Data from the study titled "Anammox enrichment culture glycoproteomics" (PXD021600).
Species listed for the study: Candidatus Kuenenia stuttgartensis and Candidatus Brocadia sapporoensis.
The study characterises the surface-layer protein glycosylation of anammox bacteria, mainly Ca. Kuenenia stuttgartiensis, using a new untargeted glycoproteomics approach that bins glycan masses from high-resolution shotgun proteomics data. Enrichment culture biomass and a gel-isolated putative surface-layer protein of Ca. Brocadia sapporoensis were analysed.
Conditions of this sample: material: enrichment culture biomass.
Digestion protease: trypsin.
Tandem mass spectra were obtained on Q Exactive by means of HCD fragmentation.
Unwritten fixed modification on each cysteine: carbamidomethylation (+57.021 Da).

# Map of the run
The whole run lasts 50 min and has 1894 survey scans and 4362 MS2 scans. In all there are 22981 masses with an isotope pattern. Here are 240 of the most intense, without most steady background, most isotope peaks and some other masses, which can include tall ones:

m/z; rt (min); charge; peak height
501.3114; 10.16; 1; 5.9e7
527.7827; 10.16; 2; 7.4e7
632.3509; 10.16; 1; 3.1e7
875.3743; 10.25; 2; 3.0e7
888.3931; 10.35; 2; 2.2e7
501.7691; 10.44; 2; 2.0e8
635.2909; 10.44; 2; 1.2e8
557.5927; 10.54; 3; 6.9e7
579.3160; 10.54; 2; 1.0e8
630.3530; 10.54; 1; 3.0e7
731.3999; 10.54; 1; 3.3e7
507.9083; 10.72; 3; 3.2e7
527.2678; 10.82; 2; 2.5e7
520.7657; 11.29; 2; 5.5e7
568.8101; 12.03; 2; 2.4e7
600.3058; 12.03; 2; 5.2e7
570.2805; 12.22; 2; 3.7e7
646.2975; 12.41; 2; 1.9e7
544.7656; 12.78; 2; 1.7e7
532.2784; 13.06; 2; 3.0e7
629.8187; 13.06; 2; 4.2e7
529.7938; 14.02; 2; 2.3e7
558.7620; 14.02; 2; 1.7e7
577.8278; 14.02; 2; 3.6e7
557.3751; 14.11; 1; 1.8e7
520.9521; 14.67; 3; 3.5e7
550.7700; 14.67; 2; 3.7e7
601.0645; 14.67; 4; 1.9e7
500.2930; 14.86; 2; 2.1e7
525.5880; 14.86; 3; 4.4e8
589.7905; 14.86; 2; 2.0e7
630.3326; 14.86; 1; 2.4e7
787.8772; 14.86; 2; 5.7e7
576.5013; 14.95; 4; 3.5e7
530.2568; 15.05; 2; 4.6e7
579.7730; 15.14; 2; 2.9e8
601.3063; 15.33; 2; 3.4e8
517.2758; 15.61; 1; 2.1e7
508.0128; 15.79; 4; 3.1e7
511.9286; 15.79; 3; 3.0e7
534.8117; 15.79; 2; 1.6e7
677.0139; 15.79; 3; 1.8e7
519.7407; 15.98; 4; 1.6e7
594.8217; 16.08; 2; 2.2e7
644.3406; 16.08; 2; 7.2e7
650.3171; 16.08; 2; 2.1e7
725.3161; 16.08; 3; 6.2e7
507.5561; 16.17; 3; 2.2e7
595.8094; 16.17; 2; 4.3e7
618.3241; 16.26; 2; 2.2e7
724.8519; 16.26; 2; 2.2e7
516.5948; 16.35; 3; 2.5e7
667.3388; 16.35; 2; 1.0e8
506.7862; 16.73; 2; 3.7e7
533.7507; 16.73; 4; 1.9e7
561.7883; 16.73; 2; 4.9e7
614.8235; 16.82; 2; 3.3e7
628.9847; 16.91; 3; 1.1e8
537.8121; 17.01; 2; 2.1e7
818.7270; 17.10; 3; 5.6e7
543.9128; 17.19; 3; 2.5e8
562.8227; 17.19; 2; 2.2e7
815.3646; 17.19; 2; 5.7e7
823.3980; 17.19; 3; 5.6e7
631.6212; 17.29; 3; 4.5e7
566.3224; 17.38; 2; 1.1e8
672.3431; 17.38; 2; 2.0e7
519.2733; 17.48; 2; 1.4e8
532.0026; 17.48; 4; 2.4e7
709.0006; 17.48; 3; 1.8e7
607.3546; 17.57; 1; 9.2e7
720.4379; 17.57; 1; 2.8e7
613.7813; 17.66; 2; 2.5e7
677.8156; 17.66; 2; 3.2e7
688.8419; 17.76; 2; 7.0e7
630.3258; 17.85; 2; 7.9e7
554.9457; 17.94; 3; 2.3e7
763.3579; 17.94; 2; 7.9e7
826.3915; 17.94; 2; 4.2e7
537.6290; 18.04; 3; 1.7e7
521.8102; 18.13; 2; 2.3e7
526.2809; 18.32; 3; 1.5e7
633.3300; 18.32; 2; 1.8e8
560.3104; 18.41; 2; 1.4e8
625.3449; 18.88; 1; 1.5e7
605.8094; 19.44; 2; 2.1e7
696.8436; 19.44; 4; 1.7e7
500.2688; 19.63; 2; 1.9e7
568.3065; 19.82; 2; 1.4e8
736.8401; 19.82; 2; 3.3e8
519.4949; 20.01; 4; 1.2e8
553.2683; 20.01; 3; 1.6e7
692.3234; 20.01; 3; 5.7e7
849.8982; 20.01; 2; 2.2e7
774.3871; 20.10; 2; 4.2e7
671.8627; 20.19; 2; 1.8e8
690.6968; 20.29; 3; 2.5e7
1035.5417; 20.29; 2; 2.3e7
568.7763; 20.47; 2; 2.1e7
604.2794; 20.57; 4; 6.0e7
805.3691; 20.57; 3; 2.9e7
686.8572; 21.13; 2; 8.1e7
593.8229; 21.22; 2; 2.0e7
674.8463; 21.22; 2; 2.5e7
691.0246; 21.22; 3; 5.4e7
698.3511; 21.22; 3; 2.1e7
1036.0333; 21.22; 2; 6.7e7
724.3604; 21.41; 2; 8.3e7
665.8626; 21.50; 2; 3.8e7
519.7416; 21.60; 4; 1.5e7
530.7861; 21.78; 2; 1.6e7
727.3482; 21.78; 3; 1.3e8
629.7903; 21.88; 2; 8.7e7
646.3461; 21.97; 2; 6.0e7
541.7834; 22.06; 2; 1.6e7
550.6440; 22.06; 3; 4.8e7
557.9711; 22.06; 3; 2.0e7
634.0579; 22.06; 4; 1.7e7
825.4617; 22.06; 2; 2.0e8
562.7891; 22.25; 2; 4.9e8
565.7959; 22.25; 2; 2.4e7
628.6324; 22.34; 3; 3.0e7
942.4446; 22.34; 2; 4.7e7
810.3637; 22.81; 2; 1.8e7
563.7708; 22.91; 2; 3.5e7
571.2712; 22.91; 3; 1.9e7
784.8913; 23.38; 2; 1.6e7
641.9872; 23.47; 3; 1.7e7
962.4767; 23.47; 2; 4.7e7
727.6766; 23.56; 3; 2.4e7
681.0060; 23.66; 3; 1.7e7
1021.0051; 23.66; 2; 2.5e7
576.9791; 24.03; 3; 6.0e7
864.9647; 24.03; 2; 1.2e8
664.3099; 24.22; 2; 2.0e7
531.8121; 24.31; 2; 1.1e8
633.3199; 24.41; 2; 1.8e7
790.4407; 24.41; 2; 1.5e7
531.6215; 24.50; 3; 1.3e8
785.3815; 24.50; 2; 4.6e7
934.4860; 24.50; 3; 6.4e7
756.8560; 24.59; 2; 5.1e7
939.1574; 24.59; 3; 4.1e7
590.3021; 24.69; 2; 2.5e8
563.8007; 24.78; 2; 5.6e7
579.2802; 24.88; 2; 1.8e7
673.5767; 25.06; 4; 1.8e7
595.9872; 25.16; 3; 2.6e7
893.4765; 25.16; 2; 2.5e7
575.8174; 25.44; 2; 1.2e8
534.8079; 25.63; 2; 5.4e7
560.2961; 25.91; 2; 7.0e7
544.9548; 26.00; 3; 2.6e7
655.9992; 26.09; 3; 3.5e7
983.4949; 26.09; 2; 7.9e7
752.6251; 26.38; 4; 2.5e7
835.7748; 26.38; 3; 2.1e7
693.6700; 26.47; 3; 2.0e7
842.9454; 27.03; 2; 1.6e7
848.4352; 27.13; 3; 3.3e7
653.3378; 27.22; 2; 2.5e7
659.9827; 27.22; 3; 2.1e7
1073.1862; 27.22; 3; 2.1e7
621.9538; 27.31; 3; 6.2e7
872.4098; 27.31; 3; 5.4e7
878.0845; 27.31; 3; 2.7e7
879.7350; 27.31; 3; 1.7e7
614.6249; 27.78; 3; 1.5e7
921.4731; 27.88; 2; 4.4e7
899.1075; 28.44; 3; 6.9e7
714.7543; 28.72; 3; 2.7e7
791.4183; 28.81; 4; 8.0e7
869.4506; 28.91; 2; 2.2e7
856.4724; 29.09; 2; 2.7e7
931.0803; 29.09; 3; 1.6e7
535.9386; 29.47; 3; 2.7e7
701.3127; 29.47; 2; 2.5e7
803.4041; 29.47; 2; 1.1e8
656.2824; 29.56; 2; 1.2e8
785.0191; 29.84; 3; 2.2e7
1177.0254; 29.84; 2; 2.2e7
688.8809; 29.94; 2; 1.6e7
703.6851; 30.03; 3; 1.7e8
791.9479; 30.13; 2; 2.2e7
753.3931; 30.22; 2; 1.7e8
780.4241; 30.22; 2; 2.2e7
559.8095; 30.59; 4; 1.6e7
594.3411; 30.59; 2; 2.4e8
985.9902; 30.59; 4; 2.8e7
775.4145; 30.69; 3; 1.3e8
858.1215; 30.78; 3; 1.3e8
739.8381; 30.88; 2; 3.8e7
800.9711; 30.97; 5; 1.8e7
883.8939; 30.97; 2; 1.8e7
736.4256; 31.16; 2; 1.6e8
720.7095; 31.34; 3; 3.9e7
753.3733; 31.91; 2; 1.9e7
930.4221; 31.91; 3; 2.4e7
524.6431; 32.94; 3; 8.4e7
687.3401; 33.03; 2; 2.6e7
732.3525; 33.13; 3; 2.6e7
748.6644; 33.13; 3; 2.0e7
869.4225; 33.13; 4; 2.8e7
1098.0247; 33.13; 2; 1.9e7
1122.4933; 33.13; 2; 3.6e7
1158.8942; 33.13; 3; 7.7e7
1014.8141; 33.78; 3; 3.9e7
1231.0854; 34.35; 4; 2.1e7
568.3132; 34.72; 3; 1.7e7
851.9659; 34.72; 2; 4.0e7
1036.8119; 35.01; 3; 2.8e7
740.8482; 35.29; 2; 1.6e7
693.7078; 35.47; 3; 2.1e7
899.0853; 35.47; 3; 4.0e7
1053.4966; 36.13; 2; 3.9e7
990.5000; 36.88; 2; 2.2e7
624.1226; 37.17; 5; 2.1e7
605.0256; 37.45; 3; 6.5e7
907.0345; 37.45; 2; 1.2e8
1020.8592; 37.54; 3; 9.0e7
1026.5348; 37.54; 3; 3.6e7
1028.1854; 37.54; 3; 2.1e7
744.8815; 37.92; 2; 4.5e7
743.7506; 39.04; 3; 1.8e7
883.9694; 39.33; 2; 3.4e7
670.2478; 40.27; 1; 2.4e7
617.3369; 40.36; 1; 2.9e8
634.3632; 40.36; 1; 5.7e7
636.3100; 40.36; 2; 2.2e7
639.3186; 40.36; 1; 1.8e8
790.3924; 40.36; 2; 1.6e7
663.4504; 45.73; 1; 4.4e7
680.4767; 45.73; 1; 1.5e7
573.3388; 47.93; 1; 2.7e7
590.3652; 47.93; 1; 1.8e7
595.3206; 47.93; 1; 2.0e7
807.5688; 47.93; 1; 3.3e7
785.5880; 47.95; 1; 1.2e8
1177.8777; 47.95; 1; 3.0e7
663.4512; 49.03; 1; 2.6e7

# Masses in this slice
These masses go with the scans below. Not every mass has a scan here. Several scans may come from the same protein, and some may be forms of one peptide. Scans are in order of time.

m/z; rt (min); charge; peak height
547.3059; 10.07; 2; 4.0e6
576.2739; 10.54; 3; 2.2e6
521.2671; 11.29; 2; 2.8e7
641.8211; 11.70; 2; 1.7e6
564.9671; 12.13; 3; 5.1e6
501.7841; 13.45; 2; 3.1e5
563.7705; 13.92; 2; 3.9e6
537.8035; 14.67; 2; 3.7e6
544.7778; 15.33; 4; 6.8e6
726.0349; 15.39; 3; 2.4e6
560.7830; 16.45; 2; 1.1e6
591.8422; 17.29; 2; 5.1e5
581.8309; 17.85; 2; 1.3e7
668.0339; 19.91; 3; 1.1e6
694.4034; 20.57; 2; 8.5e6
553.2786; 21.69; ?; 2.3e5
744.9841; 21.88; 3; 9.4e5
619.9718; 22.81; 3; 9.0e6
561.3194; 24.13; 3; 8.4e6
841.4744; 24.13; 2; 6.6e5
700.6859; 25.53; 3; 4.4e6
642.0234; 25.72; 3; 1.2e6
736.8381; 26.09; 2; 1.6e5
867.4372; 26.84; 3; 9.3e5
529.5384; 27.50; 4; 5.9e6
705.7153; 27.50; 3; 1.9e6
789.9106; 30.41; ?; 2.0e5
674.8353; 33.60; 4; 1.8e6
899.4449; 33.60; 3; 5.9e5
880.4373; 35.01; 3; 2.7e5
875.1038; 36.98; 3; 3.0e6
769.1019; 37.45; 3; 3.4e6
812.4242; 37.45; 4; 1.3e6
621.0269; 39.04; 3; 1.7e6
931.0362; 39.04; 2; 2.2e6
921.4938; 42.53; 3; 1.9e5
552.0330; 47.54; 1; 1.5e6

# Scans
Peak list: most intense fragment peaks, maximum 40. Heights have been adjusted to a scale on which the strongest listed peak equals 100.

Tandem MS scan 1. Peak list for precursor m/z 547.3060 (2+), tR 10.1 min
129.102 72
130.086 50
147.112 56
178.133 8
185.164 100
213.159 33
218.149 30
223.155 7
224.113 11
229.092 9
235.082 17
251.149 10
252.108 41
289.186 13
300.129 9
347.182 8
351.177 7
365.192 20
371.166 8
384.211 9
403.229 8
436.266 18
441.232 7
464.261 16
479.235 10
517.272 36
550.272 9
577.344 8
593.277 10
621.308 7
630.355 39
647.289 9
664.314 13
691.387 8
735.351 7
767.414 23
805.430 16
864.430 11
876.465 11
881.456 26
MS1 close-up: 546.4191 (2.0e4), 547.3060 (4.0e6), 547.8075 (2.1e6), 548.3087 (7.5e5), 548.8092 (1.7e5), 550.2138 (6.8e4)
Fragment annotation: 129.102 y1-H2O; 130.086 y1-NH3; 147.112 y1; 185.164 a2; 213.159 b2; 218.149 y2; 223.155 internal HL-CO; 224.113 internal NH-CO; 229.092 internal NN; 251.149 internal HL; 252.108 internal NH; 289.186 y3; 300.129 internal NNA; 351.177 internal VNH; 365.192 internal NHL; 371.166 internal NNAA; 384.211 y7²⁺; 403.229 y4; 436.266 a4; 441.232 y8²⁺; 464.261 b4; 479.235 internal NHLN; 517.272 y5; 577.344 b5; 630.355 y6; 691.387 b6; 767.414 y7; 805.430 b7; 864.430 y8-NH3; 876.465 b8; 881.456 y8
Top candidate: IVNHLNNAAK
Estimated confidence: secure, 99%
Other contenders: none in contention
From: YfdX protein (kuste3993, Q1Q417, Kuenenia stuttgartiensis)

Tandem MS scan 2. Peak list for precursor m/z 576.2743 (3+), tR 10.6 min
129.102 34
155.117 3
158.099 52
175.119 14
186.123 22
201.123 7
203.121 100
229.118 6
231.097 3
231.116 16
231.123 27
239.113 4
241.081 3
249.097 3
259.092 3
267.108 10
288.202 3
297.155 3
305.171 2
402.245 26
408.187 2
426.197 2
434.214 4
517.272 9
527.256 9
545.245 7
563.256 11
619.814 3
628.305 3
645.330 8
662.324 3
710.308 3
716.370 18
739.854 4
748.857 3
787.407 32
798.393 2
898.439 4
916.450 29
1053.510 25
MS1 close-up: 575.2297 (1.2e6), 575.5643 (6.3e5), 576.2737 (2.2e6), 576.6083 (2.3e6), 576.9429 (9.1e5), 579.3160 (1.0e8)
Fragment annotation: 175.119 y1; 186.123 internal GK; 201.123 internal VE-CO; 203.121 a2; 229.118 internal VE; 231.097 internal EE-CO; 231.116 b2; 239.113 internal HE-CO; 241.081 internal EE-H2O; 249.097 internal HE-H2O; 259.092 internal EE; 267.108 internal HE; 288.202 y2; 402.245 y3; 517.272 y4; 527.256 y9²⁺; 619.814 y11²⁺; 628.305 y5-NH3; 645.330 y5; 716.370 y6; 739.854 y13-H2O²⁺; 748.857 y13²⁺; 787.407 y7; 798.393 y14²⁺; 898.439 y8-H2O; 916.450 y8; 1053.510 y9
Top candidate: MVEEGKHEAAQDNLR
Estimated confidence: secure, 99%
Other contenders: none in contention
From: YfdX protein (kuste3993, Q1Q417, Kuenenia stuttgartiensis)

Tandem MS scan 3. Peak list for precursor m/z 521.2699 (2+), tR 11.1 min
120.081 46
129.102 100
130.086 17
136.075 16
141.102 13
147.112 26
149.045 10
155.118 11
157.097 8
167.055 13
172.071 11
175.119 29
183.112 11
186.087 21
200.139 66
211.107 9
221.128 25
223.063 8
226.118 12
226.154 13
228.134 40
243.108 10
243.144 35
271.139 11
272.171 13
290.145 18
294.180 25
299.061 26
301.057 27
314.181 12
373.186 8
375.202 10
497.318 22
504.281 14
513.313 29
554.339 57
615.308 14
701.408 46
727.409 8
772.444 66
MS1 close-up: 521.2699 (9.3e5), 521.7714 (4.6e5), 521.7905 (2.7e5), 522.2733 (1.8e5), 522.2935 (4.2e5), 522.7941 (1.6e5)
Fragment annotation: nothing assigned
Top candidate: no reliable match

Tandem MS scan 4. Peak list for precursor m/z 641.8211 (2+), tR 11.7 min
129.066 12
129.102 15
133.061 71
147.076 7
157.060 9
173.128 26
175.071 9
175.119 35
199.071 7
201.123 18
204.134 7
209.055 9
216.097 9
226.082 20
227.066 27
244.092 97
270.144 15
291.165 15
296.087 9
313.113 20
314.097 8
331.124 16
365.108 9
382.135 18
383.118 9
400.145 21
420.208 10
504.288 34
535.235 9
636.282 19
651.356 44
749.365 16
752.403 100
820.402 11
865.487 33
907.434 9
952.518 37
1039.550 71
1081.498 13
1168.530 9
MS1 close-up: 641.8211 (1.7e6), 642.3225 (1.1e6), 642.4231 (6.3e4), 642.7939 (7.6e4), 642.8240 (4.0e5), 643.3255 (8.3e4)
Fragment annotation: 147.076 internal SS-CO; 157.060 internal SS-H2O; 173.128 internal SI-CO; 175.071 internal SS; 175.119 y1; 201.123 internal SI; 216.097 a2; 226.082 b2-H2O; 227.066 b2-NH3; 244.092 b2; 313.113 b3-H2O; 314.097 b3-NH3; 331.124 b3; 400.145 b4-H2O; 504.288 y5; 651.356 y6; 752.403 y7; 865.487 y8; 952.518 y9; 1039.550 y10
Top candidate: DQSSITFGSGKR
Estimated confidence: secure, 99%
Other contenders: none in contention
From: YfdX protein (kuste3993, Q1Q417, Kuenenia stuttgartiensis)

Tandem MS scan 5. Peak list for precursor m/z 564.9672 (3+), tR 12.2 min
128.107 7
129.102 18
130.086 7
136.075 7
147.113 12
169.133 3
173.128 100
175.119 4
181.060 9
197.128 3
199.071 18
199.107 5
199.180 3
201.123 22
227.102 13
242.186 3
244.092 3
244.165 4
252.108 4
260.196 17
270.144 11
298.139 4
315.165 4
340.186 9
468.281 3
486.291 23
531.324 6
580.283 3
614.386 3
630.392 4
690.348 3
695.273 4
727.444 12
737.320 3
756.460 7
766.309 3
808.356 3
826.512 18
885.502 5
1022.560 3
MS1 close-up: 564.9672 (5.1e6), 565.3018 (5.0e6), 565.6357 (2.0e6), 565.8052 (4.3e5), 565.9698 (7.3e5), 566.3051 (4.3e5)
Fragment annotation: 129.102 y1-H2O; 130.086 y1-NH3; 147.113 y1; 173.128 a2; 199.107 internal PE-CO; 201.123 b2; 227.102 internal PE; 242.186 y2-H2O; 244.092 internal DQ; 252.108 internal NH; 260.196 y2; 340.186 internal PEI; 468.281 y4-H2O; 486.291 y4; 614.386 y5; 690.348 y12²⁺; 756.460 y7; 885.502 y8; 1022.560 y9
Top candidate: SLIDQNHEAAKPEIK
Estimated confidence: secure, 99%
Other contenders: none in contention
From: YfdX protein (kuste3993, Q1Q417, Kuenenia stuttgartiensis)

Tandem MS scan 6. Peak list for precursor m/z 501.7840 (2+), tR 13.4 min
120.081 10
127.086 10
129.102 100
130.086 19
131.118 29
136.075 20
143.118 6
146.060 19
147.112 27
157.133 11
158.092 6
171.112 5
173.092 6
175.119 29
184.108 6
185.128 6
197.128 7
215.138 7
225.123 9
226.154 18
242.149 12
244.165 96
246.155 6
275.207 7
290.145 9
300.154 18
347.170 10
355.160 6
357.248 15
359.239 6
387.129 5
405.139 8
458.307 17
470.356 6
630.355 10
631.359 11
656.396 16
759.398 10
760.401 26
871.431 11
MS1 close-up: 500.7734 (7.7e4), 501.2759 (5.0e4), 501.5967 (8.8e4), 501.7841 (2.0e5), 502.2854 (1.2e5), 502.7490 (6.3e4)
Fragment annotation: 129.102 y1-H2O; 130.086 y1-NH3; 143.118 imm(K(ac)); 147.112 y1; 226.154 y2-H2O; 244.165 y2; 347.170 b3; 357.248 y3; 656.396 y5; 759.398 b6
Top candidate: M[+15.9949]AKEK[+42.0106]LPK
Estimated confidence: uncertain, 45%
Other contenders: [+42.0106]-M[+15.9949]AKEKLPK - outside chance, 10%
From: Carboxymuconolactone decarboxylase-like domain-containing protein (KsCSTR_20850, Q1Q2W3, Kuenenia stuttgartiensis), if the peptide is right

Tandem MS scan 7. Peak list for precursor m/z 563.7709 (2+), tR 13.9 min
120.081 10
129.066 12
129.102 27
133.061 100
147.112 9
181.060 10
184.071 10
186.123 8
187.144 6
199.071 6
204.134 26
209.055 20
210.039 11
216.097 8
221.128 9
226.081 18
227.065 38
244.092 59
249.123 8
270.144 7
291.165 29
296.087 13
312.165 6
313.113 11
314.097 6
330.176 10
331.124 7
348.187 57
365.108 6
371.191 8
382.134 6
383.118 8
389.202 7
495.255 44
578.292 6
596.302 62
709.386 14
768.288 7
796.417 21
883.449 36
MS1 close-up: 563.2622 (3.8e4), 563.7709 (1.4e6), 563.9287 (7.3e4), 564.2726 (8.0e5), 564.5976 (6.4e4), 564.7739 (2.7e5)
Relative to scan 4, this peptide measures about 156.10 Da lighter. The peaks in common include that scan's b2 and b3. Shifted by that mass: that scan's y5 to 348.187 (y4 here), y6 to 495.255 (y5 here), y7 to 596.302 (y6 here), y8 to 709.386 (y7 here), y9 to 796.417 (y8 here).
Fragment annotation: 120.081 imm(F); 129.102 y1-H2O; 147.112 y1; 186.123 y2-H2O; 204.134 y2; 216.097 a2; 221.128 internal TF-CO; 226.081 b2-H2O; 227.065 b2-NH3; 244.092 b2; 249.123 internal TF; 291.165 y3; 313.113 b3-H2O; 314.097 b3-NH3; 330.176 y4-H2O; 331.124 b3; 348.187 y4; 389.202 internal SSIT; 495.255 y5; 578.292 y6-H2O; 596.302 y6; 709.386 y7; 796.417 y8; 883.449 y9
Top candidate: DQSSITFGSGK
Estimated confidence: secure, 99%
Other contenders: none in contention
From: YfdX protein (kuste3993, Q1Q417, Kuenenia stuttgartiensis)

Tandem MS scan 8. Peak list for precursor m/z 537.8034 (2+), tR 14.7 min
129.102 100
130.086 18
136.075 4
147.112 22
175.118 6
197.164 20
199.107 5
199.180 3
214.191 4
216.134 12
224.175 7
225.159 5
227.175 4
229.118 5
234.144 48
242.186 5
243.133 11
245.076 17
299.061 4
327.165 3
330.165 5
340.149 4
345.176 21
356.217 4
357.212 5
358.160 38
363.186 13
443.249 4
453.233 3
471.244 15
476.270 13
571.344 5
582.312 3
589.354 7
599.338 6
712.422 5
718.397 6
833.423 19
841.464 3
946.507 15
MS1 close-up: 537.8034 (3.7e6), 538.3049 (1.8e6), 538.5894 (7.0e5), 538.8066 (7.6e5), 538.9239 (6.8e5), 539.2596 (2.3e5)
Fragment annotation: 129.102 y1-H2O; 130.086 y1-NH3; 147.112 y1; 199.180 internal LL-CO; 214.191 a2; 216.134 y2-H2O; 224.175 b2-H2O; 225.159 b2-NH3; 227.175 internal LL; 229.118 internal LD; 234.144 y2; 242.186 b2; 243.133 internal EL; 245.076 internal DE; 330.165 internal LES; 340.149 internal LDE-H2O; 345.176 y3-H2O; 356.217 internal ELL; 357.212 b3; 358.160 internal LDE; 363.186 y3; 443.249 internal LLES; 471.244 internal LDEL; 476.270 y4; 571.344 y5-H2O; 582.312 b5-NH3; 589.354 y5; 599.338 b5; 712.422 b6; 718.397 y6; 833.423 y7; 841.464 b7; 946.507 y8
Top candidate: KLDELLESK
Estimated confidence: secure, 99%
Other contenders: none in contention
From: Putative hydroxylamine oxidoreductase hao (hao, Q1Q5N7, Kuenenia stuttgartiensis)

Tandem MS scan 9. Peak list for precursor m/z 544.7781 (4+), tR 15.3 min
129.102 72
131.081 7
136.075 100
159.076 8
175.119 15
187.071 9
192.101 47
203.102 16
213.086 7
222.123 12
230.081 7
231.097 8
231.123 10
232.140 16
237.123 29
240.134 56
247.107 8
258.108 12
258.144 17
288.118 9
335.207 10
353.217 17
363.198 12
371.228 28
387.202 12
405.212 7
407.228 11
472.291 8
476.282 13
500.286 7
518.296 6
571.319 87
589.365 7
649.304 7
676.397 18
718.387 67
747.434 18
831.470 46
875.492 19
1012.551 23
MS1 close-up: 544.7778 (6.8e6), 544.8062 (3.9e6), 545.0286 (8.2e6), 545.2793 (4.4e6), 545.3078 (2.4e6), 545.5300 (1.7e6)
Fragment annotation: 136.075 imm(Y); 175.119 y1; 237.123 a2; 247.107 b2-H2O; 258.108 internal EGA; 288.118 internal TEG; 363.198 y3; 476.282 y4; 589.365 y5; 676.397 y6; 747.434 y7; 875.492 y8; 1012.551 y9
Top candidate: YTEGALSAQDKHQASLLTSR
Estimated confidence: probable, 90%
Other contenders: none in contention
From: YfdX protein (kuste3993, Q1Q417, Kuenenia stuttgartiensis)

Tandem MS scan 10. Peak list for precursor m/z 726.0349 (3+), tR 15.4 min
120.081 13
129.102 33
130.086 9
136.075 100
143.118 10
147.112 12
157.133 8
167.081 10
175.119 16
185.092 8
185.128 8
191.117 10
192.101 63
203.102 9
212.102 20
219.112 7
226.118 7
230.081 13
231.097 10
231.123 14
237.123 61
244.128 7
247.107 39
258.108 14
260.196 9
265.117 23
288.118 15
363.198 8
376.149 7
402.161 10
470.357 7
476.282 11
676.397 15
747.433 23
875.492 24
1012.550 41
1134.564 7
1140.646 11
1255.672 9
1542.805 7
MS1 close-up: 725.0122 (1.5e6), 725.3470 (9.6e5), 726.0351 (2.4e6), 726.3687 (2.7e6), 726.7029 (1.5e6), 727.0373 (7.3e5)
Same neutral mass as scan 9, at another charge and at about the same time. The peaks in common include scan 9's y1, y3, y4, y6, y7, y8 and y9.
Fragment annotation: 136.075 imm(Y); 157.133 internal AL-CO; 175.119 y1; 185.128 internal AL; 203.102 internal TE-CO; 231.097 internal TE; 237.123 a2; 244.128 internal DK; 247.107 b2-H2O; 258.108 internal EGA; 265.117 b2; 288.118 internal TEG; 363.198 y3; 376.149 b3-H2O; 402.161 internal SAQD; 476.282 y4; 676.397 y6; 747.433 y7; 875.492 y8; 1012.550 y9; 1140.646 y10; 1255.672 y11
Top candidate: YTEGALSAQDKHQASLLTSR
Estimated confidence: secure, 99%
Other contenders: none in contention
From: YfdX protein (kuste3993, Q1Q417, Kuenenia stuttgartiensis)

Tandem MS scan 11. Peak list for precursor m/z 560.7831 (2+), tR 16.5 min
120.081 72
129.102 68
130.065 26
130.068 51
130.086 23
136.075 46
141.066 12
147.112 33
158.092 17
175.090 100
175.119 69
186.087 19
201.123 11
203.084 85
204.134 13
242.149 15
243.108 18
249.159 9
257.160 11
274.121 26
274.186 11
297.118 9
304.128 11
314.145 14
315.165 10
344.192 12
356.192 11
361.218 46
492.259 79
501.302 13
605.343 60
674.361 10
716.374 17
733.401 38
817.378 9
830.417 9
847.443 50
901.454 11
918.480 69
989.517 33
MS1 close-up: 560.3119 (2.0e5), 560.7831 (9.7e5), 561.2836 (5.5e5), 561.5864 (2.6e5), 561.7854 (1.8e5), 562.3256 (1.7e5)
Fragment annotation: 158.092 y1-NH3; 175.090 a2; 175.119 y1; 186.087 internal AN; 203.084 b2; 242.149 internal QL; 243.108 internal NQ; 257.160 y2-NH3; 274.121 b3; 274.186 y2; 314.145 internal ANQ; 344.192 y3-NH3; 356.192 internal NQL; 361.218 y3; 492.259 y4; 605.343 y5; 716.374 y6-NH3; 733.401 y6; 830.417 y7-NH3; 847.443 y7; 901.454 y8-NH3; 918.480 y8; 989.517 y9
Top candidate: MAANQLMSVR
Estimated confidence: secure, 99%
Other contenders: none in contention
From: Methyl-accepting chemotaxis protein-like protein (mcp, Q1PXN8, Kuenenia stuttgartiensis)

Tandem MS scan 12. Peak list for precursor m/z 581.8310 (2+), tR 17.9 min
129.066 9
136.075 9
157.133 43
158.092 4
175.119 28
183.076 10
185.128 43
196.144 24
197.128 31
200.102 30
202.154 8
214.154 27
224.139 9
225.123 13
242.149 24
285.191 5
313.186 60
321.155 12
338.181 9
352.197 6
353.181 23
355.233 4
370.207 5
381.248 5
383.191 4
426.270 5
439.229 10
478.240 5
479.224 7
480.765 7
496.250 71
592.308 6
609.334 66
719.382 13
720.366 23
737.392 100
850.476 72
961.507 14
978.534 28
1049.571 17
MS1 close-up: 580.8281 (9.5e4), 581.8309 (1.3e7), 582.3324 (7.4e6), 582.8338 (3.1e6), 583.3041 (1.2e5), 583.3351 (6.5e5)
Fragment annotation: 136.075 imm(Y); 157.133 a2; 158.092 y1-NH3; 175.119 y1; 185.128 b2; 200.102 internal AQ; 214.154 internal QI-CO; 242.149 internal QI; 285.191 a3; 313.186 b3; 321.155 y2-NH3; 338.181 y2; 355.233 internal IQL; 370.207 internal QIQ; 426.270 b4; 439.229 y3; 478.240 y4-H2O; 479.224 y4-NH3; 480.765 y8-H2O²⁺; 496.250 y4; 592.308 y5-NH3; 609.334 y5; 719.382 y6-H2O; 720.366 y6-NH3; 737.392 y6; 850.476 y7; 961.507 y8-NH3; 978.534 y8; 1049.571 y9
Top candidate: LAQIQLGTYR
Estimated confidence: secure, 99%
Other contenders: none in contention
From: YfdX protein (kuste3993, Q1Q417, Kuenenia stuttgartiensis)

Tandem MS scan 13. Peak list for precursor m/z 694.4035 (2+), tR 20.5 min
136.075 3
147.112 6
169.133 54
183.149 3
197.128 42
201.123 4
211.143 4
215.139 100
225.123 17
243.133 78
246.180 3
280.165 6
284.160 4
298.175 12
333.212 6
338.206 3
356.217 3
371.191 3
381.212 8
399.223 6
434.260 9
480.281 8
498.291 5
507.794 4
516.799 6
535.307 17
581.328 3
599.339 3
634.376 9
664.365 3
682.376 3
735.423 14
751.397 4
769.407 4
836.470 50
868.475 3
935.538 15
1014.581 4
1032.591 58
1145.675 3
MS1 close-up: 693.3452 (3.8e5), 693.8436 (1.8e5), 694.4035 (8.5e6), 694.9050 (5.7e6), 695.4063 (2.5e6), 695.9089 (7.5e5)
Fragment annotation: 147.112 y1; 169.133 internal PV-CO; 183.149 internal LP-CO; 197.128 internal PV; 201.123 internal VT; 211.143 internal LP; 215.139 a2; 225.123 b2-H2O; 243.133 b2; 246.180 y2; 280.165 internal PVT-H2O; 298.175 internal PVT; 333.212 y3; 338.206 b3-H2O; 356.217 b3; 399.223 internal PVTT; 434.260 y4; 498.291 internal PVTTV; 507.794 y10-H2O²⁺; 516.799 y10²⁺; 535.307 y5; 599.339 internal PVTTVT; 634.376 y6; 735.423 y7; 836.470 y8; 935.538 y9; 1014.581 y10-H2O; 1032.591 y10; 1145.675 y11
Top candidate: ELLPVTTVTTSVK
Estimated confidence: secure, 99%
Other contenders: none in contention
From: YfdX protein (kuste3993, Q1Q417, Kuenenia stuttgartiensis)

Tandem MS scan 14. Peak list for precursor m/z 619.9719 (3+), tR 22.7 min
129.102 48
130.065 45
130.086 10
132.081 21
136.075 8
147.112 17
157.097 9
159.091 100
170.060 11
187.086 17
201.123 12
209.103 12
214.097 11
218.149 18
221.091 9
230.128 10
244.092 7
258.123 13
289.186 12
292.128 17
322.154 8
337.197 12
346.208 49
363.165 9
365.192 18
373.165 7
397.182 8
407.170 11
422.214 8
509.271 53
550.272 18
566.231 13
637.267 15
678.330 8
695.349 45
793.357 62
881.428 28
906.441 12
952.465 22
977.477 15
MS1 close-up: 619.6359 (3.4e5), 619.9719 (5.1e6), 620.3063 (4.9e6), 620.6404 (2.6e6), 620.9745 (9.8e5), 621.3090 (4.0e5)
Fragment annotation: 129.102 a2; 130.086 y1-NH3; 136.075 imm(Y); 147.112 y1; 157.097 b2; 159.091 imm(W); 201.123 y2-NH3; 209.103 internal AH; 218.149 y2; 221.091 internal YG; 230.128 internal AW-CO; 244.092 internal QD; 258.123 internal AW; 289.186 y3; 292.128 internal YGA; 337.197 a4; 346.208 y4; 363.165 internal YGAA; 365.192 b4; 373.165 internal WW; 397.182 b8²⁺; 407.170 internal WYG; 422.214 b5; 509.271 y5; 550.272 b6; 678.330 b7; 695.349 y6; 793.357 b8; 881.428 y7; 906.441 b9; 952.465 y8; 977.477 b10
Top candidate: GVAHGQQDIAWWYGAAK
Estimated confidence: secure, 99%
Other contenders: none in contention
From: Putative hydroxylamine oxidoreductase hao (hao, Q1Q5N7, Kuenenia stuttgartiensis)

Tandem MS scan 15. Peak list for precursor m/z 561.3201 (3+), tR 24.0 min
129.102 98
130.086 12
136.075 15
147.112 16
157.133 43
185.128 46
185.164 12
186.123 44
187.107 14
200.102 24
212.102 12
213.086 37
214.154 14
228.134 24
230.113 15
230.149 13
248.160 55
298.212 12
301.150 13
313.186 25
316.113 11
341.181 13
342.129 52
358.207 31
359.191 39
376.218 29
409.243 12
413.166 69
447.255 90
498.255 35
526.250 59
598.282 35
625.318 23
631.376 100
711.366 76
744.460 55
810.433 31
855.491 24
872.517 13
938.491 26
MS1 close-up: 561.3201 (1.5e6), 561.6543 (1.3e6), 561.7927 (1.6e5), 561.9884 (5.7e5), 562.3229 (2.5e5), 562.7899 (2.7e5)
Fragment annotation: 129.102 y1-H2O; 130.086 y1-NH3; 147.112 y1; 157.133 internal AL-CO; 185.128 internal AL; 186.123 b2; 200.102 internal AQ; 212.102 internal QT-H2O; 213.086 internal PD; 228.134 internal VQ; 230.113 internal QT; 230.149 y2-H2O; 248.160 y2; 298.212 internal LAL; 301.150 internal AQT; 313.186 internal QLA; 316.113 internal DEA; 341.181 internal KPD; 342.129 internal PDE; 358.207 y3-H2O; 359.191 y3-NH3; 376.218 y3; 413.166 internal PDEA; 447.255 y4; 526.250 internal PDEAL; 598.282 b6; 625.318 internal PDEALV; 631.376 y6; 711.366 b7; 744.460 y7; 810.433 b8; 855.491 y8-NH3; 872.517 y8; 938.491 b9
Top candidate: GKPDEALVQLALAQTK
Estimated confidence: secure, 99%
Other contenders: none in contention
From: YfdX protein (kuste3993, Q1Q417, Kuenenia stuttgartiensis)

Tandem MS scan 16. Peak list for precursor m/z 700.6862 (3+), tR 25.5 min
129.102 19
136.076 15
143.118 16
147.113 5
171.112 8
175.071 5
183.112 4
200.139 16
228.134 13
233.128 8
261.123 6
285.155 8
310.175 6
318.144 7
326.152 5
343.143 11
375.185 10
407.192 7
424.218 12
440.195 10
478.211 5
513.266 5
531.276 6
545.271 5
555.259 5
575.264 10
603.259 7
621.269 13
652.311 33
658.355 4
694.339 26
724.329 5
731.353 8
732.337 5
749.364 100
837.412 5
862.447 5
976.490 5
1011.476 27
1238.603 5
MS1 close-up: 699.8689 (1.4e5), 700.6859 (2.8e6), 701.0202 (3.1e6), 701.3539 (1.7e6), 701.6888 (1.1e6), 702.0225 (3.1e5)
Fragment annotation: 129.102 y1-H2O; 136.076 imm(Y); 143.118 internal GI-CO; 147.113 y1; 171.112 internal GI; 175.071 b2; 200.139 internal IN-CO; 228.134 internal IN; 233.128 internal YP-CO; 261.123 internal YP; 285.155 internal GIN; 310.175 y2; 318.144 y5-NH3²⁺; 326.152 internal PPM; 343.143 internal PMN; 375.185 y6²⁺; 407.192 y3-NH3; 424.218 y3; 440.195 internal PPMN; 513.266 b5-H2O; 531.276 b5; 545.271 internal PYGIN; 555.259 y4; 603.259 internal PPMNY; 652.311 y5; 658.355 internal PYGINL; 694.339 b6; 732.337 y6-NH3; 749.364 y6; 862.447 y7; 976.490 y8; 1011.476 b9; 1238.603 b11
Top candidate: SSLKDYPYGINLPPMNYK
Estimated confidence: secure, 99%
Other contenders: none in contention
From: Putative hydroxylamine oxidoreductase hao (hao, Q1Q5N7, Kuenenia stuttgartiensis)

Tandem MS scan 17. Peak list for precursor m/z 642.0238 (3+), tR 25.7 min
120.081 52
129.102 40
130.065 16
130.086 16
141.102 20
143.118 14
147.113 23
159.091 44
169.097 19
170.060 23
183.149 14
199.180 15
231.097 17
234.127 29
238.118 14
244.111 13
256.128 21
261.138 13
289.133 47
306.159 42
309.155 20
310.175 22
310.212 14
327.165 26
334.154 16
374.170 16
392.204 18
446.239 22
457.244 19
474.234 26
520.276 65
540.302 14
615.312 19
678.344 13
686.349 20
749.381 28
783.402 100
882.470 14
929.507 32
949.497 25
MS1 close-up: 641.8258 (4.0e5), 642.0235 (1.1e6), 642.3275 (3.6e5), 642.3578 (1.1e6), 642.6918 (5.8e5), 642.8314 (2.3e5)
Fragment annotation: 120.081 imm(F); 129.102 y1-H2O; 130.086 y1-NH3; 147.113 y1; 256.128 y4-NH3²⁺; 310.175 y2; 310.212 internal PIV; 327.165 internal PASA; 392.204 y7²⁺; 457.244 y3; 474.234 internal PASAF; 540.302 internal PIVTE; 615.312 y5; 686.349 y6; 783.402 y7; 882.470 y8; 929.507 b8
Top candidate: FNKPIVTEIVPASAFYK
Estimated confidence: secure, 99%
Other contenders: none in contention
From: Peptide methionine sulfoxide reductase MsrA (msrA, Q1PYG1, Kuenenia stuttgartiensis)

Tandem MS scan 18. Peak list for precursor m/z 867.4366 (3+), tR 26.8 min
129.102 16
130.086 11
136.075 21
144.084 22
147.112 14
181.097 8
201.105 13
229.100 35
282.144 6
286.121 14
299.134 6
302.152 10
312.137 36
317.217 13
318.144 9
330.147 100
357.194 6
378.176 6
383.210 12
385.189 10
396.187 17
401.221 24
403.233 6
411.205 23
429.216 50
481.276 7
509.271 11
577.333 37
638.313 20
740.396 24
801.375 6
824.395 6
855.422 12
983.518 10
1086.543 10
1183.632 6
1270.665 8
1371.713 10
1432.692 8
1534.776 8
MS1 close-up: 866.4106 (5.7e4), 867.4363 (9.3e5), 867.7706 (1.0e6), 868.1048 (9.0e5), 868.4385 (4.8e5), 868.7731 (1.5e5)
Fragment annotation: 129.102 y1-H2O; 130.086 y1-NH3; 136.075 imm(Y); 147.112 y1; 317.217 y3; 318.144 internal PYG; 577.333 y5; 740.396 y6; 824.395 b8; 855.422 y7; 983.518 y8; 1183.632 y10; 1270.665 y11; 1371.713 y12; 1534.776 y13
Top candidate: M[+15.9949]GTVPPKN[-17.0265]LEYTSSLKDYPYGIK
Estimated confidence: favoured, 65%
Other contenders: none in contention
From: Hydroxylamine oxidoreductase (BIY37_05450, A0A1V6M0T8, Candidatus Brocadia), if the peptide is right

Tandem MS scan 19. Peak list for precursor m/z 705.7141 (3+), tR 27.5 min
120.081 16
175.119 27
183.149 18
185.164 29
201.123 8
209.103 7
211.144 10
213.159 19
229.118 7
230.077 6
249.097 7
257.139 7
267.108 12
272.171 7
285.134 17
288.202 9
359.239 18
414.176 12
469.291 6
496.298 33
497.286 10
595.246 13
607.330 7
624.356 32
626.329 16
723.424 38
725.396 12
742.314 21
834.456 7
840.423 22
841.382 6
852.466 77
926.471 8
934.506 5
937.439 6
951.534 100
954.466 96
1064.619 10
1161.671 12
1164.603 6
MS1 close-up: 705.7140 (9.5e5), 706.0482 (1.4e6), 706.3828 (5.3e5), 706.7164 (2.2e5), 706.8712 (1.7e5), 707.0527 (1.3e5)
Fragment annotation: 120.081 imm(F); 175.119 y1; 183.149 internal PL-CO; 185.164 a2; 201.123 internal EV-CO; 209.103 internal HA; 211.144 internal PL; 213.159 b2; 229.118 internal EV; 230.077 internal DN; 249.097 internal HE-H2O; 257.139 internal FH-CO; 267.108 internal HE; 285.134 internal FH; 288.202 y2; 359.239 y3; 414.176 internal FHE; 469.291 a4; 496.298 y4; 497.286 b4; 607.330 y5-NH3; 624.356 y5; 626.329 b5; 723.424 y6; 725.396 b6; 834.456 y7-H2O; 840.423 b7; 852.466 y7; 926.471 a8; 934.506 y8-NH3; 937.439 b8-NH3; 951.534 y8; 954.466 b8; 1064.619 y9; 1161.671 y10; 1164.603 b10
Top candidate: LVFHEVDNPLVEVQHALR
Estimated confidence: secure, 99%
Other contenders: none in contention
From: YfdX protein (kuste3993, Q1Q417, Kuenenia stuttgartiensis)

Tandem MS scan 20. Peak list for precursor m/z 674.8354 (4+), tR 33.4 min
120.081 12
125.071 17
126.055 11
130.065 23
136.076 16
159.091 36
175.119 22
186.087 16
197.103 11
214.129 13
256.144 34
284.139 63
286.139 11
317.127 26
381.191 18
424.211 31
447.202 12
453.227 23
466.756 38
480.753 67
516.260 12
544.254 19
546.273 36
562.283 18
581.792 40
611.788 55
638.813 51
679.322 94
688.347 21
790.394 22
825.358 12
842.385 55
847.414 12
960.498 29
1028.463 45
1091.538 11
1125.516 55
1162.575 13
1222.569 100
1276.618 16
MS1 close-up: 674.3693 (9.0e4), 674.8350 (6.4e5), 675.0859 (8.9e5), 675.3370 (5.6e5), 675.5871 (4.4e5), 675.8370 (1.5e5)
Fragment annotation: 120.081 imm(F); 136.076 imm(Y); 159.091 imm(W); 175.119 y1; 186.087 internal AN; 197.103 b2-NH3; 214.129 b2; 256.144 internal PW-CO; 284.139 internal PW; 286.139 internal IDG; 317.127 internal MAN; 381.191 internal PPW; 424.211 b8²⁺; 447.202 internal PWY; 453.227 y3; 480.753 b9²⁺; 544.254 internal PPWY; 546.273 b10²⁺; 562.283 b5; 581.792 b11²⁺; 611.788 y9²⁺; 638.813 b12²⁺; 679.322 y5; 688.347 b13²⁺; 790.394 b7; 825.358 y6-NH3; 842.385 y6; 847.414 b8; 960.498 b9; 1028.463 y7; 1091.538 b10; 1125.516 y8; 1162.575 b11; 1222.569 y9; 1276.618 b12
Top candidate: GRPNHIDGLMANVVPPWYPEMFR
Estimated confidence: secure, 99%
Other contenders: none in contention
From: Putative hydroxylamine oxidoreductase hao (hao, Q1Q5N7, Kuenenia stuttgartiensis)

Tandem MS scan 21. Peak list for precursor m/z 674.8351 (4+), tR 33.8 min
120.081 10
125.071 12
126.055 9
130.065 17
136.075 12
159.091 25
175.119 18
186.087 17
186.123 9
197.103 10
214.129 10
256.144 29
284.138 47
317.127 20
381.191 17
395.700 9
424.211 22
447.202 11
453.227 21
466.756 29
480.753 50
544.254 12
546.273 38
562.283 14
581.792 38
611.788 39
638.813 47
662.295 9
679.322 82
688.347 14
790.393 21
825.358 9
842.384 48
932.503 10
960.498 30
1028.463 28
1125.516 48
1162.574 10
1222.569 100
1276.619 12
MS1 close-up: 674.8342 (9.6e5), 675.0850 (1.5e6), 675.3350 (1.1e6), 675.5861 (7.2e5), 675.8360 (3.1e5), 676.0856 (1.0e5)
Same precursor as scan 20 and at about the same time. Shared peaks include scan 20's y1, y3, y5, y6, y7, y8, y9 and y9²⁺.
Fragment annotation: 120.081 imm(F); 136.075 imm(Y); 159.091 imm(W); 175.119 y1; 186.087 internal AN; 197.103 b2-NH3; 214.129 b2; 256.144 internal PW-CO; 284.138 internal PW; 317.127 internal MAN; 381.191 internal PPW; 395.700 b7²⁺; 424.211 b8²⁺; 447.202 internal PWY; 453.227 y3; 480.753 b9²⁺; 544.254 internal PPWY; 546.273 b10²⁺; 562.283 b5; 581.792 b11²⁺; 611.788 y9²⁺; 638.813 b12²⁺; 662.295 y5-NH3; 679.322 y5; 688.347 b13²⁺; 790.393 b7; 825.358 y6-NH3; 842.384 y6; 932.503 a9; 960.498 b9; 1028.463 y7; 1125.516 y8; 1162.574 b11; 1222.569 y9; 1276.619 b12
Top candidate: GRPNHIDGLMANVVPPWYPEMFR
Estimated confidence: secure, 99%
Other contenders: none in contention
From: Putative hydroxylamine oxidoreductase hao (hao, Q1Q5N7, Kuenenia stuttgartiensis)

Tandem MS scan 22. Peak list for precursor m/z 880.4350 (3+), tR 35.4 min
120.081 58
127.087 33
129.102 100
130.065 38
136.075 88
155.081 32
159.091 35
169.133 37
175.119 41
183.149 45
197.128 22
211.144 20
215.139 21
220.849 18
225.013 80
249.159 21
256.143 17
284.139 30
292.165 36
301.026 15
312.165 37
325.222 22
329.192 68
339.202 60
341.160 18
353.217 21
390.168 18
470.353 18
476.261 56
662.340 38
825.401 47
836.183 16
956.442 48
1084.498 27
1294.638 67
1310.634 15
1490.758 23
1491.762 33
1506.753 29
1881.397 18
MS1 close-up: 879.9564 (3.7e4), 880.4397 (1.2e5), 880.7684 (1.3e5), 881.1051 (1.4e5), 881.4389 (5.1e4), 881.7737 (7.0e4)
Fragment annotation: 120.081 imm(F); 127.087 internal GP-CO; 136.075 imm(Y); 155.081 internal GP; 159.091 imm(W); 169.133 internal PV-CO; 175.119 y1; 183.149 internal PL-CO; 197.128 internal PV; 211.144 internal PL; 256.143 internal PW-CO; 284.139 internal PW; 292.165 internal YK; 312.165 y3-NH3; 325.222 internal KPV; 329.192 y3; 339.202 internal PLQ; 341.160 internal GPW; 390.168 internal M[+15.9949]EL; 476.261 y4; 662.340 y5; 825.401 y6; 956.442 y7; 1084.498 y8; 1294.638 y10; 1490.758 y12; 1491.762 y12 M+1
Top candidate: GAGPWM[+15.9949]ELYKPVPLQMYWFPGR
Estimated confidence: probable, 90%
Other contenders: none in contention
From: Putative hydroxylamine oxidoreductase hao (hao, Q1Q5N7, Kuenenia stuttgartiensis)

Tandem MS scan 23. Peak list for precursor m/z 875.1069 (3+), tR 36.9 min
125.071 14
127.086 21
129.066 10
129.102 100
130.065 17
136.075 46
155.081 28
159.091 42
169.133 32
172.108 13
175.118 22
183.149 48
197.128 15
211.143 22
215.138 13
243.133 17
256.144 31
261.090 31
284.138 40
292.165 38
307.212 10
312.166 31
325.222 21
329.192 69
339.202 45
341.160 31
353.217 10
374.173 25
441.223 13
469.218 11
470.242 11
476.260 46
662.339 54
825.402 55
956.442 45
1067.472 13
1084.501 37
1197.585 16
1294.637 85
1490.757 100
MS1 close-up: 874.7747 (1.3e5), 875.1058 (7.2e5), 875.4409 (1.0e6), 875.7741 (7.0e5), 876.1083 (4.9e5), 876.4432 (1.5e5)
Compared with scan 22, this peptide measures about 15.98 Da lighter. Recurring here: scan 22's y3, y4, y5, y6, y7, y8, y10 and y12.
Fragment annotation: 127.086 internal GP-CO; 129.066 b2; 136.075 imm(Y); 155.081 internal GP; 159.091 imm(W); 169.133 internal PV-CO; 175.118 y1; 183.149 internal PL-CO; 197.128 internal PV; 211.143 internal PL; 215.138 internal EL-CO; 243.133 internal EL; 256.144 internal PW-CO; 261.090 internal ME; 284.138 internal PW; 292.165 internal YK; 312.166 y3-NH3; 325.222 internal KPV; 329.192 y3; 339.202 internal PLQ; 341.160 internal GPW; 374.173 internal MEL; 441.223 a5; 469.218 b5; 470.242 internal PLQM; 476.260 y4; 662.339 y5; 825.402 y6; 956.442 y7; 1067.472 y8-NH3; 1084.501 y8; 1197.585 y9; 1294.637 y10; 1490.757 y12
Top candidate: GAGPWMELYKPVPLQMYWFPGR
Estimated confidence: secure, 99%
Other contenders: none in contention
From: Putative hydroxylamine oxidoreductase hao (hao, Q1Q5N7, Kuenenia stuttgartiensis)

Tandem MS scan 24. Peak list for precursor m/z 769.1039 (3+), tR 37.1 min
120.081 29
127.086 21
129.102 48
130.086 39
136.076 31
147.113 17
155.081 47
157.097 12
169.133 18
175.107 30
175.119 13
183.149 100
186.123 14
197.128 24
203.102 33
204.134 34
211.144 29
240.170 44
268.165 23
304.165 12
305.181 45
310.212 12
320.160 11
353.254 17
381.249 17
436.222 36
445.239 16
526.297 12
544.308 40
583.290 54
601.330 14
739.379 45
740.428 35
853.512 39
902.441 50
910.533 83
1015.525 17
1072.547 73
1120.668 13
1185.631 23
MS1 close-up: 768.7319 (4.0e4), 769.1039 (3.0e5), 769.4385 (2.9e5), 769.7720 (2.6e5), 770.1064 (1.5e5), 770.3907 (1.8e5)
Fragment annotation: 120.081 imm(F); 127.086 internal GP-CO; 129.102 y1-H2O; 130.086 y1-NH3; 136.076 imm(Y); 147.113 y1; 155.081 internal GP; 157.097 internal GV; 169.133 internal VP-CO; 175.107 a2; 183.149 internal PI-CO; 186.123 y2-H2O; 197.128 internal VP; 203.102 b2; 204.134 y2; 211.144 internal PI; 268.165 internal IGP; 304.165 internal GVF; 305.181 y3; 310.212 internal PVI; 320.160 internal YGV; 381.249 internal IGPI; 436.222 y4; 445.239 b5; 526.297 b6-H2O; 544.308 b6; 583.290 y5; 739.379 y7; 740.428 b8; 853.512 b9; 902.441 y8; 910.533 b10; 1015.525 y9; 1072.547 y10; 1120.668 b12; 1185.631 y11
Top candidate: TTGGKVPVIGPILGLYGVFMTGK
Estimated confidence: secure, 99%
Other contenders: none in contention
From: Putative hydroxylamine oxidoreductase hao (hao, Q1Q5N7, Kuenenia stuttgartiensis)

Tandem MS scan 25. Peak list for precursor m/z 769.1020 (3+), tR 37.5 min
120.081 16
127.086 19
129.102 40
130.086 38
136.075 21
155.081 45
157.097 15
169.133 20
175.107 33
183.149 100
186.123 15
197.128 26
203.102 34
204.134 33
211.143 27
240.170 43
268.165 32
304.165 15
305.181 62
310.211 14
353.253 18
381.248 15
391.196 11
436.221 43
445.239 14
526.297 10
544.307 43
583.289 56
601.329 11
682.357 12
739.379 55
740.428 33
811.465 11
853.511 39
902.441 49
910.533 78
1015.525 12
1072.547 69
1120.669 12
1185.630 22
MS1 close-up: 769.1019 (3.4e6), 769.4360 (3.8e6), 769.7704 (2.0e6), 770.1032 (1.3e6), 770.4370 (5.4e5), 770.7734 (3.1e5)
Same precursor as scan 24 and at about the same time. The peaks in common include scan 24's y3, y4, y5, y7, y8, y9, y10 and y11.
Fragment annotation: 120.081 imm(F); 127.086 internal GP-CO; 129.102 y1-H2O; 130.086 y1-NH3; 136.075 imm(Y); 155.081 internal GP; 157.097 internal GV; 169.133 internal VP-CO; 175.107 a2; 183.149 internal PI-CO; 186.123 y2-H2O; 197.128 internal VP; 203.102 b2; 204.134 y2; 211.143 internal PI; 268.165 internal IGP; 304.165 internal GVF; 305.181 y3; 310.211 internal PVI; 381.248 internal IGPI; 391.196 internal GLYG; 436.221 y4; 445.239 b5; 526.297 b6-H2O; 544.307 b6; 583.289 y5; 682.357 y6; 739.379 y7; 740.428 b8; 853.511 b9; 902.441 y8; 910.533 b10; 1015.525 y9; 1072.547 y10; 1120.669 b12; 1185.630 y11
Top candidate: TTGGKVPVIGPILGLYGVFMTGK
Estimated confidence: secure, 99%
Other contenders: none in contention
From: Putative hydroxylamine oxidoreductase hao (hao, Q1Q5N7, Kuenenia stuttgartiensis)

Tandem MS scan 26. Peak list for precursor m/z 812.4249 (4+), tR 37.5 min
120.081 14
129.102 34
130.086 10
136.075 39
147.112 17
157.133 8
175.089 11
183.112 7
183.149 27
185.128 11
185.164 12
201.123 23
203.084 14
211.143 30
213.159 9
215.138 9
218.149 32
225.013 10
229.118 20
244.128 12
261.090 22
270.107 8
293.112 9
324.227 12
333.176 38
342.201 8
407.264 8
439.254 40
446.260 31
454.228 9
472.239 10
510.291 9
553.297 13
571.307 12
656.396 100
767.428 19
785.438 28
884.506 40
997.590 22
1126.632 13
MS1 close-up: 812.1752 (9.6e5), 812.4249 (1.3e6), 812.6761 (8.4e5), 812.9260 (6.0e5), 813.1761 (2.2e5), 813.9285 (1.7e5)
Fragment annotation: 129.102 y1-H2O; 130.086 y1-NH3; 136.075 imm(Y); 147.112 y1; 157.133 internal IA-CO; 175.089 internal AM-CO; 183.149 internal PI-CO; 185.128 internal IA; 185.164 internal IV-CO; 201.123 a2; 203.084 internal AM; 211.143 internal PI; 213.159 internal IV; 215.138 internal TI; 218.149 y2; 229.118 b2; 244.128 internal DK; 261.090 internal ME; 293.112 internal YE; 324.227 internal PII; 333.176 y3; 342.201 internal EIV; 439.254 internal IVEP; 446.260 y4; 454.228 b4-H2O; 472.239 b4; 510.291 internal PIIDA; 553.297 b5-H2O; 571.307 b5; 656.396 y6; 767.428 y7-H2O; 785.438 y7; 884.506 y8; 997.590 y9; 1126.632 y10
Top candidate: EVDKVQDDKIALYEGTIAMEIVEPIIDAK via the M+1 peak
Estimated confidence: probable, 90%
Other contenders: none in contention
From: YfdX protein (kuste3993, Q1Q417, Kuenenia stuttgartiensis)

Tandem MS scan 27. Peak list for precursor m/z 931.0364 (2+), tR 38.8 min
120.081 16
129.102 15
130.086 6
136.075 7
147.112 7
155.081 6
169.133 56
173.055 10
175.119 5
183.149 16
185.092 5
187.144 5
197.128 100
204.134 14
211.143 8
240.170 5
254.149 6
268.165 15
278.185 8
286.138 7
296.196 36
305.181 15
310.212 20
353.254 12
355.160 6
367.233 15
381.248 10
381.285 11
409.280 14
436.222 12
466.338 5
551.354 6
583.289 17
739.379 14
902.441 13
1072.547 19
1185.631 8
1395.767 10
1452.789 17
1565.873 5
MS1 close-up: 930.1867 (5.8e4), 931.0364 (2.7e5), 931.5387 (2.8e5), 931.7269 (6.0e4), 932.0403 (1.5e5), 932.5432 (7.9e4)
Compared with scan 25, the neutral mass is about 444.23 Da lighter. The peaks in common include scan 25's y2, y3, y4, y5, y7, y8, y10 and y11. Shifted by that mass: that scan's b8 to 296.196 (b3 here), b9 to 409.280 (b4 here).
Fragment annotation: 120.081 imm(F); 129.102 y1-H2O; 130.086 y1-NH3; 136.075 imm(Y); 147.112 y1; 155.081 internal GP; 169.133 a2; 183.149 internal PI-CO; 197.128 b2; 204.134 y2; 211.143 internal PI; 268.165 internal IGP; 278.185 b3-H2O; 296.196 b3; 305.181 y3; 310.212 internal PVI; 367.233 internal PVIG; 381.248 internal IGPI; 381.285 a4; 409.280 b4; 436.222 y4; 583.289 y5; 739.379 y7; 902.441 y8; 1072.547 y10; 1185.631 y11; 1395.767 y13; 1452.789 y14; 1565.873 y15
Top candidate: VPVIGPILGLYGVFMTGK
Estimated confidence: secure, 99%
Other contenders: none in contention
From: Putative hydroxylamine oxidoreductase hao (hao, Q1Q5N7, Kuenenia stuttgartiensis)

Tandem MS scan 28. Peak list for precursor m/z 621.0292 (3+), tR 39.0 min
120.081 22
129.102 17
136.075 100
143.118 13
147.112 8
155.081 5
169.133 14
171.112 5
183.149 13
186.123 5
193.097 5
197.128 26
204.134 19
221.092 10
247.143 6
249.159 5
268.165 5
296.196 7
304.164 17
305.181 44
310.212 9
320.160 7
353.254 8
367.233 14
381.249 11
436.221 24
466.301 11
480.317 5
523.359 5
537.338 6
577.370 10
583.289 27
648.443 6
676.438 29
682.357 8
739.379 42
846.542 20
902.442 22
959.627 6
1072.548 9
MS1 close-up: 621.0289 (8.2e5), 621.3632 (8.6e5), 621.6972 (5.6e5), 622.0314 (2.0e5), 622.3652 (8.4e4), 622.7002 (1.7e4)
The same neutral mass as scan 27, in a different charge state and at about the same time. Shared peaks include that scan's y1, y2, y3, y4, y5, y7, y8 and y10.
Fragment annotation: 120.081 imm(F); 129.102 y1-H2O; 136.075 imm(Y); 143.118 internal IG-CO; 147.112 y1; 155.081 internal GP; 169.133 a2; 171.112 internal IG; 186.123 y2-H2O; 193.097 internal YG-CO; 197.128 b2; 204.134 y2; 221.092 internal YG; 247.143 internal VF; 268.165 internal IGP; 296.196 b3; 304.164 internal GVF; 305.181 y3; 310.212 internal PVI; 320.160 internal YGV; 367.233 internal PVIG; 381.249 internal IGPI; 436.221 y4; 466.301 b5; 577.370 internal PVIGPI; 583.289 y5; 648.443 a7; 676.438 b7; 682.357 y6; 739.379 y7; 846.542 b9; 902.442 y8; 959.627 b10; 1072.548 y10
Top candidate: VPVIGPILGLYGVFMTGK
Estimated confidence: probable, 90%
Other contenders: none in contention
From: Putative hydroxylamine oxidoreductase hao (hao, Q1Q5N7, Kuenenia stuttgartiensis)

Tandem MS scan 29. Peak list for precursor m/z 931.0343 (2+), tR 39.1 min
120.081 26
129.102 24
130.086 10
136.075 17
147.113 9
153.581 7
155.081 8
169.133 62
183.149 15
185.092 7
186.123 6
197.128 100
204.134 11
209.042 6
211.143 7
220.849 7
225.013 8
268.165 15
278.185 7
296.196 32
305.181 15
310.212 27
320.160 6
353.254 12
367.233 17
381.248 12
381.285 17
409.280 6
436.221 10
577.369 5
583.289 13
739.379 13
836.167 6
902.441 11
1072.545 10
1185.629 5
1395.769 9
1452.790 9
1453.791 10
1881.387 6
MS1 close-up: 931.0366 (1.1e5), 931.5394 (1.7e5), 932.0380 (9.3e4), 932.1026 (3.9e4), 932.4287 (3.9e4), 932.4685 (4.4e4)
The same precursor as scan 27 and at about the same time. Shared peaks include scan 27's y4, y5, y7, y8, y10, y11, y13 and y14.
Fragment annotation: 120.081 imm(F); 129.102 y1-H2O; 130.086 y1-NH3; 136.075 imm(Y); 147.113 y1; 155.081 internal GP; 169.133 a2; 183.149 internal PI-CO; 186.123 y2-H2O; 197.128 b2; 204.134 y2; 211.143 internal PI; 268.165 internal IGP; 278.185 b3-H2O; 296.196 b3; 305.181 y3; 310.212 internal PVI; 320.160 internal YGV; 367.233 internal PVIG; 381.248 internal IGPI; 381.285 a4; 409.280 b4; 436.221 y4; 577.369 internal PVIGPI; 583.289 y5; 739.379 y7; 902.441 y8; 1072.545 y10; 1185.629 y11; 1395.769 y13; 1452.790 y14; 1453.791 y14 M+1
Top candidate: VPVIGPILGLYGVFMTGK
Estimated confidence: secure, 99%
Other contenders: none in contention
From: Putative hydroxylamine oxidoreductase hao (hao, Q1Q5N7, Kuenenia stuttgartiensis)

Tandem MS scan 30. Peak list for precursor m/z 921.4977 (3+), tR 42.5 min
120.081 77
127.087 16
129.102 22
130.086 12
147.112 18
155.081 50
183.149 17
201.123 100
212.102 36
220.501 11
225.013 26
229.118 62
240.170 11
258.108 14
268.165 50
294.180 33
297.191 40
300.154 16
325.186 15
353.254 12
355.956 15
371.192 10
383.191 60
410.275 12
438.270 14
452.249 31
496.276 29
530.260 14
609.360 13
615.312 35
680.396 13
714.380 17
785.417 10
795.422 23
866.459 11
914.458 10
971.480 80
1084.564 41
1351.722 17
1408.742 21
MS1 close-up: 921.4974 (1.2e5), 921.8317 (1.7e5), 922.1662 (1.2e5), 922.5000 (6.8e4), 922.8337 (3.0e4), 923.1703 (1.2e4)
Fragment annotation: 120.081 imm(F); 127.087 internal GP-CO; 129.102 y1-H2O; 130.086 y1-NH3; 147.112 y1; 155.081 internal GP; 201.123 a2; 212.102 internal GPG; 229.118 b2; 258.108 internal ADA; 268.165 internal PLG; 294.180 y2; 300.154 internal LAD; 325.186 internal LGPG; 371.192 internal LADA; 383.191 internal PLGD; 438.270 internal PGLLG; 452.249 y4; 496.276 internal PLGDI; 609.360 internal PLGDIL; 615.312 y5; 714.380 y6; 785.417 y7; 914.458 y8; 971.480 y9; 1084.564 y10; 1351.722 y13; 1408.742 y14
Top candidate: DIFPLGDILADALGPGLLGEAVYSAFK
Estimated confidence: probable, 90%
Other contenders: none in contention
From: Putative hydroxylamine oxidoreductase hao (hao, Q1Q5N7, Kuenenia stuttgartiensis)

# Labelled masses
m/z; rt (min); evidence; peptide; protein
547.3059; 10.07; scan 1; IVNHLNNAAK; YfdX protein (Q1Q417)
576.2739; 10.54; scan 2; MVEEGKHEAAQDNLR; YfdX protein (Q1Q417)
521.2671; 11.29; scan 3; unassigned; -
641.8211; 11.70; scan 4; DQSSITFGSGKR; YfdX protein (Q1Q417)
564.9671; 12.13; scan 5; SLIDQNHEAAKPEIK; YfdX protein (Q1Q417)
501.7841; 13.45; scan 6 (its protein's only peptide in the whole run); M[+15.9949]AKEK[+42.0106]LPK (only a guess); Carboxymuconolactone decarboxylase-like domain-containing protein (Q1Q2W3), if the peptide is right (rests on one peptide)
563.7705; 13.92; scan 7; DQSSITFGSGK; YfdX protein (Q1Q417)
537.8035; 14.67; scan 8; KLDELLESK; hao
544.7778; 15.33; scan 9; YTEGALSAQDKHQASLLTSR; YfdX protein (Q1Q417)
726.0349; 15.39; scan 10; YTEGALSAQDKHQASLLTSR; YfdX protein (Q1Q417)
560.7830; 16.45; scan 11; MAANQLMSVR; mcp
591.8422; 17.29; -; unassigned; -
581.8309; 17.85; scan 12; LAQIQLGTYR; YfdX protein (Q1Q417)
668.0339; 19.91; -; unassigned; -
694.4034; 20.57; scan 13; ELLPVTTVTTSVK; YfdX protein (Q1Q417)
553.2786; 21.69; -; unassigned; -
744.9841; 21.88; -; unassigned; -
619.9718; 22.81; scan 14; GVAHGQQDIAWWYGAAK; hao
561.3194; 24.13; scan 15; GKPDEALVQLALAQTK; YfdX protein (Q1Q417)
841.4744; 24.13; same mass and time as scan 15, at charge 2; GKPDEALVQLALAQTK; YfdX protein (Q1Q417)
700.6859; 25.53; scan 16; SSLKDYPYGINLPPMNYK; hao
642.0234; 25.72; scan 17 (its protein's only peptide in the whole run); FNKPIVTEIVPASAFYK; msrA (rests on one peptide)
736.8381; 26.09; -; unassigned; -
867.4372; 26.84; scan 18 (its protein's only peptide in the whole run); M[+15.9949]GTVPPKN[-17.0265]LEYTSSLKDYPYGIK (uncertain); Hydroxylamine oxidoreductase (A0A1V6M0T8), if the peptide is right (rests on one peptide)
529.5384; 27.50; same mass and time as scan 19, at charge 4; LVFHEVDNPLVEVQHALR; YfdX protein (Q1Q417)
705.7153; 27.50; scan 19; LVFHEVDNPLVEVQHALR; YfdX protein (Q1Q417)
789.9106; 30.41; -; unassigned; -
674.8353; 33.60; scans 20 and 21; GRPNHIDGLMANVVPPWYPEMFR; hao
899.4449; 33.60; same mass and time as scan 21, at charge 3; GRPNHIDGLMANVVPPWYPEMFR; hao
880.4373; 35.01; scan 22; GAGPWM[+15.9949]ELYKPVPLQMYWFPGR; hao
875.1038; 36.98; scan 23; GAGPWMELYKPVPLQMYWFPGR; hao
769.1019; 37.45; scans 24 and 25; TTGGKVPVIGPILGLYGVFMTGK; hao
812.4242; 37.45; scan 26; EVDKVQDDKIALYEGTIAMEIVEPIIDAK via the M+1 peak; YfdX protein (Q1Q417)
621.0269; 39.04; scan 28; VPVIGPILGLYGVFMTGK; hao
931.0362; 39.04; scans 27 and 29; VPVIGPILGLYGVFMTGK; hao
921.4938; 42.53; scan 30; DIFPLGDILADALGPGLLGEAVYSAFK; hao
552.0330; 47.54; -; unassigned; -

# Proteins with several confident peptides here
- Scans 1, 2, 4, 5, 7, 9, 10, 12, 13, 15, 19 and 26: 11 peptides of YfdX protein (kuste3993, Q1Q417, Kuenenia stuttgartiensis). These scans cover residues 47-58, 66-110, 121-133, 143-171, 213-228, 232-249 and 254-278 of its 345 residues.
- Scans 8, 14, 16, 20, 21, 22, 23, 24, 25, 27, 28, 29 and 30: 8 peptides of Putative hydroxylamine oxidoreductase hao (hao, Q1Q5N7, Kuenenia stuttgartiensis). These scans cover residues 68-89, 197-219, 345-362, 432-481, 505-521 and 541-549 of its 584 residues.